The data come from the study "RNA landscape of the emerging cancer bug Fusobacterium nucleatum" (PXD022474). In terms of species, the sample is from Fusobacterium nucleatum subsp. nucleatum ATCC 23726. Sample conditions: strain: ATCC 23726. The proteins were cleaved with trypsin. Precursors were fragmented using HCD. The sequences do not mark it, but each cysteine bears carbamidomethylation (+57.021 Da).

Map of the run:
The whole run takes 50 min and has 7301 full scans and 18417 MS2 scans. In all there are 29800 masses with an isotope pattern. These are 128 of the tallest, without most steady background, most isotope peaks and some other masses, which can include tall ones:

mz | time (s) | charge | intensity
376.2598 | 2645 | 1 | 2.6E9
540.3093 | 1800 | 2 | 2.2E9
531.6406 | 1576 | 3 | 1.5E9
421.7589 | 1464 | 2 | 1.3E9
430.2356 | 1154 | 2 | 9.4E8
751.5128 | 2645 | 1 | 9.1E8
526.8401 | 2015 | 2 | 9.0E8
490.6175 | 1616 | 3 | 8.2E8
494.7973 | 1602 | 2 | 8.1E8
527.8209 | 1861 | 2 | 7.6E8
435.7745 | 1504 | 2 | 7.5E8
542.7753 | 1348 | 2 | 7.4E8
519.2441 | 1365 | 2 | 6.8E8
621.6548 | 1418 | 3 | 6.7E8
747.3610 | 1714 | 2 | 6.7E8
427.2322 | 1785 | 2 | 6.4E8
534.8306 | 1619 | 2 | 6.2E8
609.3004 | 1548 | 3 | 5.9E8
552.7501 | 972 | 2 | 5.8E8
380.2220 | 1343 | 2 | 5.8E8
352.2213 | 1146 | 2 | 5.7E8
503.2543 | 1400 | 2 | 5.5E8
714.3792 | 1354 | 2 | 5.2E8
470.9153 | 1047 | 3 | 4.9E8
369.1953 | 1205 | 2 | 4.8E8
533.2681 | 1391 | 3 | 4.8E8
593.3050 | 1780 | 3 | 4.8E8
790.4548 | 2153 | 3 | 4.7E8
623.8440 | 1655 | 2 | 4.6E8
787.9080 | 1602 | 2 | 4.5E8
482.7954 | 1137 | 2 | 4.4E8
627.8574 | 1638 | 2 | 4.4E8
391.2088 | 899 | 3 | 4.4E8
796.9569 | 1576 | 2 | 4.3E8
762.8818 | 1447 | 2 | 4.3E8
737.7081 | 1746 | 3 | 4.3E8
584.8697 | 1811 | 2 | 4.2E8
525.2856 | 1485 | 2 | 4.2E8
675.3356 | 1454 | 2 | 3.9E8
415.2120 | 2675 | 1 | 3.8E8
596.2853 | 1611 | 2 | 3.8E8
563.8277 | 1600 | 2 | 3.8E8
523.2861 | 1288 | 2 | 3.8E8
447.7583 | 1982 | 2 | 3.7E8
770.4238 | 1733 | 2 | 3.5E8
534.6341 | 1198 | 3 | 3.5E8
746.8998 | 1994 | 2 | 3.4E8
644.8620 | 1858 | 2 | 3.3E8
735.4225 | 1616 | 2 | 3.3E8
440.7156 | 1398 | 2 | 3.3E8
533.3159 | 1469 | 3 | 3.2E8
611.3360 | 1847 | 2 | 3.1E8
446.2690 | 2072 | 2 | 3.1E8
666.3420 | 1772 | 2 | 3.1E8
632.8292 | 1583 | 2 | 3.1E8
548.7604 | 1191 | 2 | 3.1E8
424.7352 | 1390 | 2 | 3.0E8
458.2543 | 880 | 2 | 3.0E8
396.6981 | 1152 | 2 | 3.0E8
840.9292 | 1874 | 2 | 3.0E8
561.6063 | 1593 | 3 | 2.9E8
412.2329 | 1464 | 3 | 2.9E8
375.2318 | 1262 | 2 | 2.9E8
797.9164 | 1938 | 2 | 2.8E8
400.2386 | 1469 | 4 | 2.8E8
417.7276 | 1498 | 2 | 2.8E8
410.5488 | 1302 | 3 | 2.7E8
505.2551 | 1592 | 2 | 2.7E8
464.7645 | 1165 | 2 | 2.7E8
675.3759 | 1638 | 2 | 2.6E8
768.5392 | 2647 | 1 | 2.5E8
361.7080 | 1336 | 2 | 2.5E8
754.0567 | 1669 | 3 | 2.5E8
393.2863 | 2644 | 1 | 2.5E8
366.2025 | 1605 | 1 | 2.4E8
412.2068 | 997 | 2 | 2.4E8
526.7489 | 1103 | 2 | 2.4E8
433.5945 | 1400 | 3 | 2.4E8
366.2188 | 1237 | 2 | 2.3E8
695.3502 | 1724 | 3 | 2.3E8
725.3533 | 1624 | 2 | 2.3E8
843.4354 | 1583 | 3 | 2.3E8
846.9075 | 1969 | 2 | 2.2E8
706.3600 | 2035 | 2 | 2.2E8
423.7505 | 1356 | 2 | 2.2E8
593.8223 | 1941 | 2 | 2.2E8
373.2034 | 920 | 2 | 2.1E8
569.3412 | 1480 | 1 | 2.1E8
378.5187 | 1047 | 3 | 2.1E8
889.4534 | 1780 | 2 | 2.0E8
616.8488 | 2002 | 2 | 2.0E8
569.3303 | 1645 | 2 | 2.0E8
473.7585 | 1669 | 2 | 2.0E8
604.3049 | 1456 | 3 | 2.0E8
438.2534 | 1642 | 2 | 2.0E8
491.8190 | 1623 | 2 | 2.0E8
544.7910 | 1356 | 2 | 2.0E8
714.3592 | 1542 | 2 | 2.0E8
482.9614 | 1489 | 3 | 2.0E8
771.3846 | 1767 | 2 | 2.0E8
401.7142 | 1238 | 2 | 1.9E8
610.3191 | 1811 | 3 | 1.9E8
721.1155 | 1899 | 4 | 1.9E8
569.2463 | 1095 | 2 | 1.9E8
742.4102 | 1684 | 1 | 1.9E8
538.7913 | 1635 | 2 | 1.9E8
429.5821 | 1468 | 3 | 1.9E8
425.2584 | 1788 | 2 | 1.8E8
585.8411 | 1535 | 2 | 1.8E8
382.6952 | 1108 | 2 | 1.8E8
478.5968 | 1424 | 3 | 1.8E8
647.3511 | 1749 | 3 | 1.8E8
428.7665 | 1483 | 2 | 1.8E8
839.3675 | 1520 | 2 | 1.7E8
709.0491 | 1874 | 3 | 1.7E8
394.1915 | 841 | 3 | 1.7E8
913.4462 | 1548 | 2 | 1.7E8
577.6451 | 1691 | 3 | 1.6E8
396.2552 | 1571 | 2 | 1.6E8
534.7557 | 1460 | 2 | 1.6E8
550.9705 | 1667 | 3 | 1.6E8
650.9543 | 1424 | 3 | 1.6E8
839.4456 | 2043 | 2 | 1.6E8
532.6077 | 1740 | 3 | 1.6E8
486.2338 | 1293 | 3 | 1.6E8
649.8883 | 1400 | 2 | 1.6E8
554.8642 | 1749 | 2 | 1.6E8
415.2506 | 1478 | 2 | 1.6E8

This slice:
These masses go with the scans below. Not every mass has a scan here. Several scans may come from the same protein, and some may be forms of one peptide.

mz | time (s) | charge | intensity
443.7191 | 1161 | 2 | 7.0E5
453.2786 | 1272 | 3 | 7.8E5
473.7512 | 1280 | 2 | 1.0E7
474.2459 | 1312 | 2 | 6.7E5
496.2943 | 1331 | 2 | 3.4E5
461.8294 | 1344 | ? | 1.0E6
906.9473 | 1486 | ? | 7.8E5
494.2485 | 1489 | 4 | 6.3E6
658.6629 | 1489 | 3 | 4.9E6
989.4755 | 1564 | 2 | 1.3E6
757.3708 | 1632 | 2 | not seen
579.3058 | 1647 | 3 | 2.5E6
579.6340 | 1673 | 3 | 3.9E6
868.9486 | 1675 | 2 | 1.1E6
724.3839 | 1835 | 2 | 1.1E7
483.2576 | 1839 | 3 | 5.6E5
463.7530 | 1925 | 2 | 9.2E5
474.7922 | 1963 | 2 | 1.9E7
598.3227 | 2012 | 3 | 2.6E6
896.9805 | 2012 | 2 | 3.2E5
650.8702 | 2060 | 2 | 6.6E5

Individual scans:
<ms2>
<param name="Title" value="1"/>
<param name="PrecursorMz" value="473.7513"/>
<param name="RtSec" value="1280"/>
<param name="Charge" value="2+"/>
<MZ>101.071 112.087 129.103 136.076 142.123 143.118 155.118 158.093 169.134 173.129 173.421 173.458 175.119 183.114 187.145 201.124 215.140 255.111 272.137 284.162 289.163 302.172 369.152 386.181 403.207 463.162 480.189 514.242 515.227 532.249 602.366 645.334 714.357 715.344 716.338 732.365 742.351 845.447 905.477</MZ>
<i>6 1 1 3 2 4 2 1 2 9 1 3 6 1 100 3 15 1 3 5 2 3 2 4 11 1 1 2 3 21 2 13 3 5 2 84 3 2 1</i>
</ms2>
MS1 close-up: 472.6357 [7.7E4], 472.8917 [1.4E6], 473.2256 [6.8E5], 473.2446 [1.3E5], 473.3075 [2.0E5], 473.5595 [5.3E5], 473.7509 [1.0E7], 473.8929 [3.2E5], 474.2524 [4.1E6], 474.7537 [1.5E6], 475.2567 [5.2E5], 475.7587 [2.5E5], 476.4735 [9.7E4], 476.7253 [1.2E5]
Peak labels: a2 at 187.145, y6 at 732.365, y4 at 532.249, b2 at 215.140, y5 at 645.334, y3 at 403.207, internal-LS-CO at 173.129, y1 at 175.119, y6-NH3 at 715.344, b3-H2O at 284.162, y3-NH3 at 386.181, y2-NH3 at 272.137, b3 at 302.172, internal-LS at 201.124, y4-NH3 at 515.227, y6-H2O at 714.357, y4-H2O at 514.242, y7 at 845.447, y2 at 289.163, y1-NH3 at 158.093, internal-LS-H2O at 183.114, imm(R-NH3) at 112.087
Peptide: TLSIENNR - very high
Source protein: Cyclically-permuted mutarotase family protein (HMPREF0397_0509, D5RBC4)

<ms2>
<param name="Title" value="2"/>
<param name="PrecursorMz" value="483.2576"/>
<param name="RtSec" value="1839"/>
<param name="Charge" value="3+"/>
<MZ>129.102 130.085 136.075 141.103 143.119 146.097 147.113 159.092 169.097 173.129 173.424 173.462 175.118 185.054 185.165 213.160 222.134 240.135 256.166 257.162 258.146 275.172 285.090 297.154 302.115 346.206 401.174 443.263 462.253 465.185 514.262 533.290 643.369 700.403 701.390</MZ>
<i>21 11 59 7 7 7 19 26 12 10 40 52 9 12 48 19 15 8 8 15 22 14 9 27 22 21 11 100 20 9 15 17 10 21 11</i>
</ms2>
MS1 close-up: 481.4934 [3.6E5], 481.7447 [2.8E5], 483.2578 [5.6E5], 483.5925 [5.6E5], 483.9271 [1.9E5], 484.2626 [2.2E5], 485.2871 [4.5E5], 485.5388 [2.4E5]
Peak labels: y4 at 443.263, imm(Y) at 136.075, a2 at 185.165, internal-PAQ at 297.154, imm(W) at 159.092, y2-NH3 at 258.146, internal-WD at 302.115, y1-H2O at 129.102, y7 at 700.403, y3 at 346.206, y1 at 147.113, b2 at 213.160, b4 at 514.262, y4++ at 222.134, y2-H2O at 257.162, y2 at 275.172, internal-PA at 169.097, y1-NH3 at 130.085, y6 at 643.369, internal-PA-CO at 141.103
Peptide: LVWDYAGSLPAQK - very high
Source protein: Cyclically-permuted mutarotase family protein (HMPREF0397_0509, D5RBC4)

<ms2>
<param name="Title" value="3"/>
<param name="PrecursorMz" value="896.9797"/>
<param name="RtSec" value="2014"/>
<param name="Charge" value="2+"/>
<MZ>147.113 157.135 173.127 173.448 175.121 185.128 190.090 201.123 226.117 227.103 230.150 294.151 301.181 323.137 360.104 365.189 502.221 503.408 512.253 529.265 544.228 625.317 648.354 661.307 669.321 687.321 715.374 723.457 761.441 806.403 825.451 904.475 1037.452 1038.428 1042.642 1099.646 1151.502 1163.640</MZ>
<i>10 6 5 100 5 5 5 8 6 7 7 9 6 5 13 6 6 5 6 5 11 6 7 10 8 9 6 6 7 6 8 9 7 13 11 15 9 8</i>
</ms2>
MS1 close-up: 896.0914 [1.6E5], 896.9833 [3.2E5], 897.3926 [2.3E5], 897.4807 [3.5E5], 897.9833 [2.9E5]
Peak labels: y11-CH4SO at 1099.646, y1 at 147.113, y2 at 294.151, b7 at 687.321, b7-H2O at 669.321, y11 at 1163.640, y7 at 825.451, y2-CH4SO at 230.150, y3 at 365.189, y4 at 512.253, b5 at 502.221
Peptide: GTLDDKGPAIISLFAM[+15.9949]K - very high
Source protein: Putative dipeptidase (pepD2, D5RFX7)

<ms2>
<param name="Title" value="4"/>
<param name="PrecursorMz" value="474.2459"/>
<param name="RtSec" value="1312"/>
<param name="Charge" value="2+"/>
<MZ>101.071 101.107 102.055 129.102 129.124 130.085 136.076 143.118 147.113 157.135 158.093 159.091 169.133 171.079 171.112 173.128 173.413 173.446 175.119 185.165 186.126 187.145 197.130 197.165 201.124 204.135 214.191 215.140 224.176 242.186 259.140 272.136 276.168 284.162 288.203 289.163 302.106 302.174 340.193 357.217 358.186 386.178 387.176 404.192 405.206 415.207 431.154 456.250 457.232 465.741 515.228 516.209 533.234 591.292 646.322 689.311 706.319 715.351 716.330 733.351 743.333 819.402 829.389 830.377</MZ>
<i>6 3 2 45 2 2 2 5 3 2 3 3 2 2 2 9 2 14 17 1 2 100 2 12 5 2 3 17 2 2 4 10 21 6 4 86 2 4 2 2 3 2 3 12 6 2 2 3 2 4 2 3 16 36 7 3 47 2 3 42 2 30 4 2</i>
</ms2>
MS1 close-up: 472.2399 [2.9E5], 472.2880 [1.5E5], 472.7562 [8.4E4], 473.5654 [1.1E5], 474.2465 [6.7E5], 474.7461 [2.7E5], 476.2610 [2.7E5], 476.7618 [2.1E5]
Compared with scan 1, this peptide measures about 0.99 Da heavier. Recurring here: scan 1's b2, b3, y1 and y2. Moved by the same mass: that scan's y3 to 404.192, y4 to 533.234, y5 to 646.322, y6 to 733.351.
Peak labels: a2 at 187.145, y2 at 289.163, y6 at 733.351, b2 at 215.140, y1 at 175.119, y4 at 533.234, y3 at 404.192, y2-NH3 at 272.136, internal-LS-CO at 173.128, y5 at 646.322, b3-H2O at 284.162, internal-LS at 201.124, b3 at 302.174, y1-NH3 at 158.093, y4-NH3 at 516.209, y6-NH3 at 716.330, y3-H2O at 386.178, y4-H2O at 515.228, imm(E) at 102.055, y7-NH3++ at 415.207, b2-H2O at 197.130
Peptide: TLSIEN[+0.9840]NR - very high
Source protein: Cyclically-permuted mutarotase family protein (HMPREF0397_0509, D5RBC4)

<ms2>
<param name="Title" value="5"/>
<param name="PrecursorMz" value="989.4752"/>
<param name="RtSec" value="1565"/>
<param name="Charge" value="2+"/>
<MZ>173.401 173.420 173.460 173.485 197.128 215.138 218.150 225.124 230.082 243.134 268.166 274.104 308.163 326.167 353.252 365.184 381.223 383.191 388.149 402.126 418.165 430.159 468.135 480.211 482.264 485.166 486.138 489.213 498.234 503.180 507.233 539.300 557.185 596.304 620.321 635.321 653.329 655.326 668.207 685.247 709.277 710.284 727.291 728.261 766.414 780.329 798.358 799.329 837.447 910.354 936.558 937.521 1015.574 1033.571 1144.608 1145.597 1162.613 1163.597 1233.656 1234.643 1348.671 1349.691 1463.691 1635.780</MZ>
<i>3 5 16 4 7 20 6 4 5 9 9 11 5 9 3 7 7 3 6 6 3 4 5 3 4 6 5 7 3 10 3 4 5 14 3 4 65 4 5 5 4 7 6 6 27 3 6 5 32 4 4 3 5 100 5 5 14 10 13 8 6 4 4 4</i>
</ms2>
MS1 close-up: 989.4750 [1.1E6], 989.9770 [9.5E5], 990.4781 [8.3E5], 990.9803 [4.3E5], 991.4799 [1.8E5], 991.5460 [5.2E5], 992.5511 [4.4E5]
Peak labels: y11 at 1033.571, y7 at 653.329, y9 at 837.447, y8 at 766.414, a2 at 215.138, y12 at 1162.613, y6 at 596.304, y13 at 1233.656, internal-TGD at 274.104, internal-PVA at 268.166, b3-H2O at 326.167, b2 at 243.134, internal-PV at 197.128, internal-GDND at 402.126, y14 at 1348.671, y2 at 218.150, internal-TGDN at 388.149, b7-H2O at 727.291, y12-H2O at 1144.608, y12-NH3 at 1145.597, y11-H2O at 1015.574, internal-NDAE at 430.159, b2-H2O at 225.124, y7-H2O at 635.321, y4 at 482.264, b4-H2O at 383.191
Peptide: ELTGDNDAEPVAIGGGTYAK - very high
Source protein: Putative dipeptidase (pepD2, D5RFX7)

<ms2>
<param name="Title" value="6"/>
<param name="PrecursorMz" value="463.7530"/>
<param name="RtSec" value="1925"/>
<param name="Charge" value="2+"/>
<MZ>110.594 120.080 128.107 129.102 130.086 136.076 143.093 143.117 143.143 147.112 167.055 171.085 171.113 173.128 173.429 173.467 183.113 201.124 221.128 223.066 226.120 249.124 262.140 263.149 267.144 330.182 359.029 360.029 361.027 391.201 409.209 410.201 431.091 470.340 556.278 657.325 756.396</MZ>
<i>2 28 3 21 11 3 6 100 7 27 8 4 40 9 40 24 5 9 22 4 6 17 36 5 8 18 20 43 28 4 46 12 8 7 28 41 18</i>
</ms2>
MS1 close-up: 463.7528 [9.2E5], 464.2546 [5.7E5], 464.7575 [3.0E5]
Peak labels: a2 at 143.117, y3 at 409.209, y5 at 657.325, b2 at 171.113, y2 at 262.140, y4 at 556.278, imm(F) at 120.080, y1 at 147.112, internal-TF-CO at 221.128, y1-H2O at 129.102, y6 at 756.396, internal-TF at 249.124, y1-NH3 at 130.086, internal-VT at 201.124, internal-VT-CO at 173.128, internal-VT-H2O at 183.113, y3-H2O at 391.201
Peptide: GLVTFFDK - very high
Source protein: Putative dipeptidase (pepD2, D5RFX7)

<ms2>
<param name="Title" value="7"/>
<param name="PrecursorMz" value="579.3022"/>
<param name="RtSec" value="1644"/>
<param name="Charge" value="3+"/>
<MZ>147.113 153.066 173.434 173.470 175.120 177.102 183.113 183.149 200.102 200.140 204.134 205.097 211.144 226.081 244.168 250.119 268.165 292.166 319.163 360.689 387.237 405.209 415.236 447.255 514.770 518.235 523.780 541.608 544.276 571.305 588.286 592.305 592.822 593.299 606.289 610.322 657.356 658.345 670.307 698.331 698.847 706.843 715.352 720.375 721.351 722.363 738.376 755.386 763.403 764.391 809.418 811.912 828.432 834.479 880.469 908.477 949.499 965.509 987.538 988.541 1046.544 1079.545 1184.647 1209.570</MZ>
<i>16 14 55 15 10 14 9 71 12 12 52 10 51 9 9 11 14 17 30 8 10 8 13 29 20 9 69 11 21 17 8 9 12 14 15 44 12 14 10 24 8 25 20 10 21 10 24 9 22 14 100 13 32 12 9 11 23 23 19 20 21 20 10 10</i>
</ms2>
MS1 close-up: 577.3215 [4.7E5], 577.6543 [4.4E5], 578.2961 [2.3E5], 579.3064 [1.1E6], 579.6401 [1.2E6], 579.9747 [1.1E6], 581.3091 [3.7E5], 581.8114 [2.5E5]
Peak labels: y7 at 809.418, a2 at 183.149, y2 at 204.134, b2 at 211.144, y5 at 610.322, b8 at 828.432, y3 at 319.163, y4 at 447.255, y13++ at 706.843, y6 at 738.376, y13-NH3++ at 698.331, y9 at 965.509, internal-PLGFE at 544.276, y6-NH3 at 721.351, y10 at 1079.545, internal-YK at 292.166, y1 at 147.113, y5-NH3 at 593.299, internal-PLG at 268.165, internal-GF-CO at 177.102, y15++ at 811.912, internal-PLGF at 415.236, b6 at 657.356, internal-AQ at 200.102, y15+++ at 541.608, y8 at 908.477, y6-H2O at 720.375, internal-GF at 205.097, y5-H2O at 592.305, y6-H2O++ at 360.689, y7++ at 405.209
Peptide: LPLGFENGVAQYKDGK - high
Source protein: Cyclically-permuted mutarotase family protein (HMPREF0397_0509, D5RBC4)

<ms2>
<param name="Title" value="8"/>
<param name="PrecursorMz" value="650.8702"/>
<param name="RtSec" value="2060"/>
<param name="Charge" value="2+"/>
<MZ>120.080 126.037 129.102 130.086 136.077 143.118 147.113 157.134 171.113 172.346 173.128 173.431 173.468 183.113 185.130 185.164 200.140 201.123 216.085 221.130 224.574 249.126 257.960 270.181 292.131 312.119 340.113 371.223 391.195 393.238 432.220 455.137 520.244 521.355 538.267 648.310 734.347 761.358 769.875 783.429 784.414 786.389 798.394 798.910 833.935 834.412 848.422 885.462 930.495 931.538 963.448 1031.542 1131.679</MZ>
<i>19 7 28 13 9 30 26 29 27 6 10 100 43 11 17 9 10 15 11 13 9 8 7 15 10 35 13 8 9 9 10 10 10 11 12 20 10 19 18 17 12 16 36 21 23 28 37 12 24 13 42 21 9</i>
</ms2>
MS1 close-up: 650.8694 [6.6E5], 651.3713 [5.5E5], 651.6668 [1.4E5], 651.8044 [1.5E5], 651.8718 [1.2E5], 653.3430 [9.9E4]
Relative to scan 6, the neutral mass is about 374.23 Da heavier. Shared peaks include that scan's b2 and y1. Shifted by that mass: that scan's y3 to 783.429 (y6 here), y4 to 930.495 (y7 here), y5 to 1031.542 (y8 here).
Peak labels: a2 at 143.118, y1-H2O at 129.102, b2 at 171.113, y1 at 147.113, y7 at 930.495, y8 at 1031.542, imm(F) at 120.080, y6 at 783.429, b3 at 270.181, y1-NH3 at 130.086, y4 at 521.355, internal-FDK at 391.195, b4 at 371.223
Peptide: GLVTFFDKFVK - very high
Source protein: Putative dipeptidase (pepD2, D5RFX7)

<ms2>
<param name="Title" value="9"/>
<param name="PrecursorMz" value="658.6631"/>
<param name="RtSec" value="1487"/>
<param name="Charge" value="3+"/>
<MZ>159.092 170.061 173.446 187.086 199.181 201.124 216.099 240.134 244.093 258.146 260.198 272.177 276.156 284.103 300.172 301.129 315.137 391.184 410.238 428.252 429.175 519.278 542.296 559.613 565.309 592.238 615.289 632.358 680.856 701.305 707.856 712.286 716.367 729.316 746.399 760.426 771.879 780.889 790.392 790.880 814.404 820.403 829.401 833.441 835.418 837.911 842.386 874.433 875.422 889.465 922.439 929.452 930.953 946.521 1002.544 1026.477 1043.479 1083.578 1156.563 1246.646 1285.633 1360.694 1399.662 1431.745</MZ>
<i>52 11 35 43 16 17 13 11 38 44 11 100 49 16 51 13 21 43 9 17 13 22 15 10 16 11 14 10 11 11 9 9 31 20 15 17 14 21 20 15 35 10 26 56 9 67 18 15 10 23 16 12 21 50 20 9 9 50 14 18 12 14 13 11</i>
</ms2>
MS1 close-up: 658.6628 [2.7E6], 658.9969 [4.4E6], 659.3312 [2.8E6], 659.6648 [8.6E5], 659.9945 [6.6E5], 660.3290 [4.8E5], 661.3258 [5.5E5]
Peak labels: a2 at 272.177, y14++ at 837.911, y7 at 833.441, imm(W) at 159.092, b2 at 300.172, y9 at 1083.578, y8 at 946.521, y2 at 276.156, y2-H2O at 258.146, y3 at 391.184, y3-H2O++ at 187.086, internal-NE at 244.093, y12++ at 716.367, y14-NH3++ at 829.401, y4 at 519.278, y15++ at 930.953, y13++ at 780.889, y10 at 1246.646, internal-LSNL at 428.252, internal-LS at 201.124, y15-NH3++ at 922.439, y6 at 746.399, y9++ at 542.296, y13-H2O++ at 771.879, y11 at 1360.694, internal-NE-CO at 216.099, internal-WN at 301.129, internal-NEAN at 429.175, y12 at 1431.745, y11++ at 680.856, y5 at 632.358, y12-NH3++ at 707.856
Peptide: LWNEANYHLSNLKDEK - very high
Source protein: Cyclically-permuted mutarotase family protein (HMPREF0397_0509, D5RBC4)

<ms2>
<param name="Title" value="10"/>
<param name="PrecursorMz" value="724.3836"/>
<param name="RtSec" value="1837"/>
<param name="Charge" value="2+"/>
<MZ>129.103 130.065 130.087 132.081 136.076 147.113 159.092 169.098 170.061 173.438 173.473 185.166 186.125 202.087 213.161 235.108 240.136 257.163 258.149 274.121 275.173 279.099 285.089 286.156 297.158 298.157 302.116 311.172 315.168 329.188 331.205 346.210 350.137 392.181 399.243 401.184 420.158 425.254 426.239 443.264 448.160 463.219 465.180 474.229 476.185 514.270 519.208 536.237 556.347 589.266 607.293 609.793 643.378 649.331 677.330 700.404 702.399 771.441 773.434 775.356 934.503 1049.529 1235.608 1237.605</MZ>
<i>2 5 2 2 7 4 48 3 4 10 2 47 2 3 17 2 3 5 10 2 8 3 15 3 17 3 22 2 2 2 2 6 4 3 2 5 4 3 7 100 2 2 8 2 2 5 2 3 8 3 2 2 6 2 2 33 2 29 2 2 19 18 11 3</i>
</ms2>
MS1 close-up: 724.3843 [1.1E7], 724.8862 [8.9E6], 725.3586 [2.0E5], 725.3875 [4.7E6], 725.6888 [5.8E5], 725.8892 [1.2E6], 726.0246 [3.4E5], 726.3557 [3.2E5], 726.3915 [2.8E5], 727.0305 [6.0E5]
Same neutral mass as scan 2, at another charge and at about the same time. The peaks in common include that scan's b2, b4, y1, y2, y3, y4, y6 and y7.
Peak labels: y4 at 443.264, imm(W) at 159.092, a2 at 185.166, y7 at 700.404, y8 at 771.441, internal-WD at 302.116, y9 at 934.503, y10 at 1049.529, b2 at 213.161, internal-PAQ at 297.158, y11 at 1235.608, y2-NH3 at 258.149, y5 at 556.347, y2 at 275.173, internal-WDY at 465.180, y4-NH3 at 426.239, imm(Y) at 136.076, y6 at 643.378, y3 at 346.210, internal-VWD at 401.184, y2-H2O at 257.163, b4 at 514.270, internal-DYA at 350.137, y1 at 147.113, y4-H2O at 425.254, internal-VW at 286.156, internal-DY at 279.099, internal-PA at 169.098, internal-YA at 235.108, y1-H2O at 129.103, b3 at 399.243, y1-NH3 at 130.087, internal-WD-CO at 274.121, y11-NH3++ at 609.793, y3-NH3 at 329.188, b5 at 677.330
Peptide: LVWDYAGSLPAQK - very high
Source protein: Cyclically-permuted mutarotase family protein (HMPREF0397_0509, D5RBC4)

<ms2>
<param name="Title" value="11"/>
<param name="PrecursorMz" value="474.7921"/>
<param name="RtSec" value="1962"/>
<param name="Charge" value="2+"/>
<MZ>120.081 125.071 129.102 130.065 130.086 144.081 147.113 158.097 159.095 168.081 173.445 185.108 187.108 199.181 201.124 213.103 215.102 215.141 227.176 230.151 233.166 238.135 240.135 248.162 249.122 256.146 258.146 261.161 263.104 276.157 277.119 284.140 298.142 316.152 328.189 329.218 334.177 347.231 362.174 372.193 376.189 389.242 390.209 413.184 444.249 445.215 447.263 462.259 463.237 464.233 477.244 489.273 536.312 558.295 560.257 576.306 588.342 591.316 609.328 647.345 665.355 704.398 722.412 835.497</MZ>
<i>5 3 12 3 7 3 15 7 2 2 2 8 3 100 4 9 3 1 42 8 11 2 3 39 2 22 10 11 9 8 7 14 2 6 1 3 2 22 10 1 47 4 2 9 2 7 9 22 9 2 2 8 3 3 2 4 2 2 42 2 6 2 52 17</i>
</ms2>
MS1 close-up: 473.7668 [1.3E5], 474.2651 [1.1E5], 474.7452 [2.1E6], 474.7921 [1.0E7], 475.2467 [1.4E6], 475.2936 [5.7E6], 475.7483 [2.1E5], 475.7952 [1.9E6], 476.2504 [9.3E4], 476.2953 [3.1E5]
Peak labels: a2 at 199.181, y6 at 722.412, internal-IFD at 376.189, y5 at 609.328, b2 at 227.176, y2 at 248.162, y3 at 347.231, y4 at 462.259, y7 at 835.497, y1 at 147.113, y1-H2O at 129.102, internal-IF at 261.161, internal-IF-CO at 233.166, internal-FDV at 362.174, internal-FD at 263.104, y2-H2O at 230.151, internal-LIFD at 489.273, y1-NH3 at 130.086, internal-DVT at 316.152, imm(F) at 120.081, internal-VT at 201.124, internal-DV-CO at 187.108, y3-H2O at 329.218, internal-DV at 215.102, y6-H2O at 704.398, internal-DVT-H2O at 298.142, y4-H2O at 444.249, y5-H2O at 591.316
Peptide: ILIFDVTK - very high
Source protein: Cyclically-permuted mutarotase family protein (HMPREF0397_0509, D5RBC4)

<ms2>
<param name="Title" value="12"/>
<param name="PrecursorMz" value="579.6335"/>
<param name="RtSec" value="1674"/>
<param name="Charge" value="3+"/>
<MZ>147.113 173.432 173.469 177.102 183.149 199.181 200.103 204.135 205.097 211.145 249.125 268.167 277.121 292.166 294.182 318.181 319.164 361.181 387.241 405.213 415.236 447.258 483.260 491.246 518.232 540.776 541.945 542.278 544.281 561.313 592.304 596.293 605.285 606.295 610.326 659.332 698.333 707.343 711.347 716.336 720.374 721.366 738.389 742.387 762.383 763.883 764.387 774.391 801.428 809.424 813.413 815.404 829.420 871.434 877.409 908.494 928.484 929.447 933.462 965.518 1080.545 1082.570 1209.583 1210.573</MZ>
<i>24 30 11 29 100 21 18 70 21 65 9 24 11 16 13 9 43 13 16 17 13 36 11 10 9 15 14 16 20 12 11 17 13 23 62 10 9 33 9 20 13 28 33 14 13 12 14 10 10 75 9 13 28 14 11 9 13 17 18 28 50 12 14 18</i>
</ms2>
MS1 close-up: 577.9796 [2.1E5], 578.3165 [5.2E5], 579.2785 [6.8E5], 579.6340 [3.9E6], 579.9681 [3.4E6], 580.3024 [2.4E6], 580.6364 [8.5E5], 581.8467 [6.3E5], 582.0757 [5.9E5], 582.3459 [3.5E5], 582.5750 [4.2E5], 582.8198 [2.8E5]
Compared with scan 7, the neutral mass is about 0.99 Da heavier. Shared peaks include scan 7's y3, y4, y5, y6, y7, y7++, y8 and y9. Moved by the same mass, divided by the ion's charge: that scan's b8 to 829.420, y10 to 1080.545, y13++ to 707.343, y15+++ to 541.945.
Peak labels: a2 at 183.149, y7 at 809.424, y2 at 204.135, b2 at 211.145, y5 at 610.326, y10 at 1080.545, y3 at 319.164, y4 at 447.258, y13++ at 707.343, y6 at 738.389, internal-GF-CO at 177.102, y6-NH3 at 721.366, y9 at 965.518, b8 at 829.420, y1 at 147.113, internal-PLG at 268.167, internal-GF at 205.097, internal-PLGFE at 544.281, internal-AQ at 200.103, y11-H2O++ at 596.293, y7++ at 405.213, internal-YK at 292.166, y15+++ 13C at 542.278, y10++ at 540.776, y14++ 13C at 764.387, y11 at 1209.583, y15+++ at 541.945, y11++ at 605.285, b9 at 928.484, y6-NH3++ at 361.181, internal-PLGF at 415.236, y6-H2O at 720.374, y14++ at 763.883, y5-H2O at 592.304, y9++ at 483.260, internal-FE at 277.121, internal-LGF at 318.181, internal-FE-CO at 249.125, y13-H2O++ at 698.333, y8 at 908.494
Peptide: LPLGFEN[+0.9840]GVAQYKDGK - very high
Source protein: Cyclically-permuted mutarotase family protein (HMPREF0397_0509, D5RBC4)

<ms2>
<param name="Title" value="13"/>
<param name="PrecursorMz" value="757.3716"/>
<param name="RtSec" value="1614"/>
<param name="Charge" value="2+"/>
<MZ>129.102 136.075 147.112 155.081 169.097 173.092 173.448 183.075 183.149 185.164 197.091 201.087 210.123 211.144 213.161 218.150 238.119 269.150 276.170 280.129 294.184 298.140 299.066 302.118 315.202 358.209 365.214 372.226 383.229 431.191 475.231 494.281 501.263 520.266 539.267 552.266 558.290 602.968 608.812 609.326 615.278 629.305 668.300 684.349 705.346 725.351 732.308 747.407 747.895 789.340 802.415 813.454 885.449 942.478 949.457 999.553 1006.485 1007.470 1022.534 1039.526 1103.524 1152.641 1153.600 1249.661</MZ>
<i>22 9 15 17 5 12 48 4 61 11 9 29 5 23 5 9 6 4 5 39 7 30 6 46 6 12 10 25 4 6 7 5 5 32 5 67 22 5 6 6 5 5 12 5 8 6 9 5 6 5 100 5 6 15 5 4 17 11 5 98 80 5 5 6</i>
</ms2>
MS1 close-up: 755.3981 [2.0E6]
Peak labels: y8 at 802.415, y11-CH4SO at 1039.526, y11 at 1103.524, y11++ at 552.266, internal-PL-CO at 183.149, internal-PGM[+15.9949] at 302.118, b3-H2O at 280.129, y11-CH4SO++ at 520.266, b3 at 298.140, b2 at 201.087, y4 at 372.226, internal-PL at 211.144, y1-H2O at 129.102, y6 at 558.290, internal-PG at 155.081, y10 at 1006.485, y1 at 147.112, y10-CH4SO at 942.478, a2 at 173.092, y2 at 218.150, y7 at 705.346, y9++ at 475.231, y13-CH4SO at 1249.661, y3 at 315.202, internal-PFGE at 431.191, y9-CH4SO at 885.449, y12++ at 608.812, y9 at 949.457, internal-AP at 169.097, y5 at 501.263, y14-NH3++ at 684.349, b2-H2O at 183.075
Peptide: EAPLPGM[+15.9949]PFGEGPAK - very high
Source protein: Putative dipeptidase (pepD2, D5RFX7)

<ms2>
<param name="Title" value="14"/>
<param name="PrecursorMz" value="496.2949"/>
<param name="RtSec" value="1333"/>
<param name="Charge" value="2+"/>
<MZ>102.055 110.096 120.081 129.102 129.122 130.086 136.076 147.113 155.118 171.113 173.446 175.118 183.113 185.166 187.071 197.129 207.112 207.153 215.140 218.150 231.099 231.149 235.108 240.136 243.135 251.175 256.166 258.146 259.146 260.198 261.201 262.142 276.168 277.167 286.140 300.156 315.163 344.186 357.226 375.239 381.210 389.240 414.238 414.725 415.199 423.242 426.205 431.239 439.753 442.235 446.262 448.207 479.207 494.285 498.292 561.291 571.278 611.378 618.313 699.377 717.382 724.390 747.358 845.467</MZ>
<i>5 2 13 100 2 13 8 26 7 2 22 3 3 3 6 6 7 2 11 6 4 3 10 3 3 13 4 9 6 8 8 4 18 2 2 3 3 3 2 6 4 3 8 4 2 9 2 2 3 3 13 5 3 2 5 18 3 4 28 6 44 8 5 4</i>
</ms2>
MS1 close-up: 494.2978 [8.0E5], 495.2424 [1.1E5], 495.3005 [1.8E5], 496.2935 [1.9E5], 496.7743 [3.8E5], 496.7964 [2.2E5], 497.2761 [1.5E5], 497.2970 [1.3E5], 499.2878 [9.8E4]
Peak labels: y1-H2O at 129.102, y1 at 147.113, y1-NH3 at 130.086, b2-NH3 at 251.175, b7++ at 423.242, b7-H2O++ at 414.238, imm(Y) at 136.076, y6 at 724.390, y2 at 218.150, b4 at 498.292, imm(E) at 102.055, b5 at 611.378, b7-NH3++ at 414.725, y3 at 381.210, b7 at 845.467
Peptide: [+26.0157]-LKTEIYAK - high
Source protein: Cyclically-permuted mutarotase family protein (HMPREF0397_0509, D5RBC4)

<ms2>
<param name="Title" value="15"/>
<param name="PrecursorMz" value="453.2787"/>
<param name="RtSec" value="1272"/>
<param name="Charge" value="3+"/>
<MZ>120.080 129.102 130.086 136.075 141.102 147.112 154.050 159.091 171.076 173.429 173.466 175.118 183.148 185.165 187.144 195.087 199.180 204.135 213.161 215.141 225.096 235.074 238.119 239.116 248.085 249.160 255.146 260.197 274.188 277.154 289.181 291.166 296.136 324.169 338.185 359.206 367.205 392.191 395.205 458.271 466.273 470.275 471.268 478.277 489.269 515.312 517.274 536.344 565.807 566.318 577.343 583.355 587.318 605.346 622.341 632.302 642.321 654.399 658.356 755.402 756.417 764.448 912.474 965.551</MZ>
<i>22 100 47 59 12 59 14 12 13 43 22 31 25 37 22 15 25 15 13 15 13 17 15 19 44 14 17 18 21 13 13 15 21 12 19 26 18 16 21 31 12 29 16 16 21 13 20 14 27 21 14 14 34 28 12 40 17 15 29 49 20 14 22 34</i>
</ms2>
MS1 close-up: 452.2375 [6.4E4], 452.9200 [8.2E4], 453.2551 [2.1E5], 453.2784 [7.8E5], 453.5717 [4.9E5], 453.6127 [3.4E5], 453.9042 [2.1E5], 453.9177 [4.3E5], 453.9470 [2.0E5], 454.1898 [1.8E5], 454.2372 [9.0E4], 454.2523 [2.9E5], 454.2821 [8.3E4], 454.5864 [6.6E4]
Peak labels: y1-H2O at 129.102, y1 at 147.112, imm(Y) at 136.075, y1-NH3 at 130.086, y3++ at 187.144, y2 at 260.197, y4 at 536.344, y6 at 764.448, b5-NH3 at 577.343, y8++ at 515.312, b4 at 466.273
Peptide: KVTHKDLYLLK - very high
Source protein: Cyclically-permuted mutarotase family protein (HMPREF0397_0509, D5RBC4)

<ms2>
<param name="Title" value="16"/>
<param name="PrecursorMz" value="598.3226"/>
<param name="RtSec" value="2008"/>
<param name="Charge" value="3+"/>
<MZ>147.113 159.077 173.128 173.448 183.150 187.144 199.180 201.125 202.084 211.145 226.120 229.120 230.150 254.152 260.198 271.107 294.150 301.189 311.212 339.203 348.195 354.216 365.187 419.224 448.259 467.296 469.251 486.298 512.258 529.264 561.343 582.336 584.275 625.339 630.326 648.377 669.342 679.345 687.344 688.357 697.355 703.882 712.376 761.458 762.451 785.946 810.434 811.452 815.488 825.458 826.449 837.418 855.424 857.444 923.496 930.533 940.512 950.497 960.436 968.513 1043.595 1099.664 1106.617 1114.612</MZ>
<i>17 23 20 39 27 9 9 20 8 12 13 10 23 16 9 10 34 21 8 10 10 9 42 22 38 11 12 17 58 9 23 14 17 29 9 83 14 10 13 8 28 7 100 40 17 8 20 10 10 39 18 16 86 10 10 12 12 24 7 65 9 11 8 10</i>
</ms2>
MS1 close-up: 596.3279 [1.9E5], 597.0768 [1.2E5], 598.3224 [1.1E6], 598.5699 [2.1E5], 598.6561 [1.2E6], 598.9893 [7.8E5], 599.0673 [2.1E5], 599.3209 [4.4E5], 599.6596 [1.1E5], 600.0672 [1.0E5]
Same neutral mass as scan 3, at another charge and at about the same time. Recurring here: scan 3's y1, y2, y3, y4 and y7.
Peak labels: y6 at 712.376, b9 at 855.424, y6-CH4SO at 648.377, b10 at 968.513, y4 at 512.258, y3 at 365.187, y7-CH4SO at 761.458, y7 at 825.458, y4-CH4SO at 448.259, y2 at 294.150, y5 at 625.339, b10-H2O at 950.497, b2 at 159.077, y5-CH4SO at 561.343, y2-CH4SO at 230.150, y3-CH4SO at 301.189, internal-IS at 201.125, internal-IS-CO at 173.128, y1 at 147.113, b9-H2O at 837.418, b3-H2O at 254.152, y11++ at 582.336, b7 at 687.344, internal-GPA at 226.120, a10 at 940.512, y11-CH4SO at 1099.664, internal-SLF at 348.195, internal-GPAI at 339.203, internal-LD at 229.120, internal-KGPA at 354.216, y10 at 1106.617, y13++ at 703.882
Peptide: GTLDDKGPAIISLFAM[+15.9949]K - very high
Source protein: Putative dipeptidase (pepD2, D5RFX7)

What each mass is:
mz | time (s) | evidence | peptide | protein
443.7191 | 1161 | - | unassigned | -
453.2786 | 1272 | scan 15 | KVTHKDLYLLK | Cyclically-permuted mutarotase family protein (D5RBC4)
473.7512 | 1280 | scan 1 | TLSIENNR | Cyclically-permuted mutarotase family protein (D5RBC4)
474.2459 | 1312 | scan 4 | TLSIEN[+0.9840]NR | Cyclically-permuted mutarotase family protein (D5RBC4)
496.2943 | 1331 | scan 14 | [+26.0157]-LKTEIYAK | Cyclically-permuted mutarotase family protein (D5RBC4)
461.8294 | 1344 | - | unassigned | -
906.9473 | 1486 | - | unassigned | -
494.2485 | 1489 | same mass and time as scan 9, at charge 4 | LWNEANYHLSNLKDEK | Cyclically-permuted mutarotase family protein (D5RBC4)
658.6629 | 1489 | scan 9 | LWNEANYHLSNLKDEK | Cyclically-permuted mutarotase family protein (D5RBC4)
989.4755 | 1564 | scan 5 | ELTGDNDAEPVAIGGGTYAK | pepD2
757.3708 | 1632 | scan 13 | EAPLPGM[+15.9949]PFGEGPAK | pepD2
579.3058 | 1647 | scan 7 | LPLGFENGVAQYKDGK | Cyclically-permuted mutarotase family protein (D5RBC4)
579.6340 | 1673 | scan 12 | LPLGFEN[+0.9840]GVAQYKDGK | Cyclically-permuted mutarotase family protein (D5RBC4)
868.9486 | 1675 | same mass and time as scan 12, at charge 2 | LPLGFEN[+0.9840]GVAQYKDGK | Cyclically-permuted mutarotase family protein (D5RBC4)
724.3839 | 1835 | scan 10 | LVWDYAGSLPAQK | Cyclically-permuted mutarotase family protein (D5RBC4)
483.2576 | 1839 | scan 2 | LVWDYAGSLPAQK | Cyclically-permuted mutarotase family protein (D5RBC4)
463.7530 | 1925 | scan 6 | GLVTFFDK | pepD2
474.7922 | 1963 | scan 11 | ILIFDVTK | Cyclically-permuted mutarotase family protein (D5RBC4)
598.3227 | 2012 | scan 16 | GTLDDKGPAIISLFAM[+15.9949]K | pepD2
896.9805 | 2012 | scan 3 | GTLDDKGPAIISLFAM[+15.9949]K | pepD2
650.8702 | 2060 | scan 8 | GLVTFFDKFVK | pepD2

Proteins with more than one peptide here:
- Scans 1, 2, 4, 7, 9, 10, 11, 12, 14 and 15: 7 peptides of Cyclically-permuted mutarotase family protein (HMPREF0397_0509, D5RBC4). These scans cover residues 24-44, 82-92, 149-172, 288-303 and 325-332 of its 382 residues.
- Scans 3, 5, 6, 8, 13 and 16: 5 peptides of Putative dipeptidase (pepD2, D5RFX7). These scans cover residues 29-43, 111-127, 283-293 and 386-405 of its 452 residues.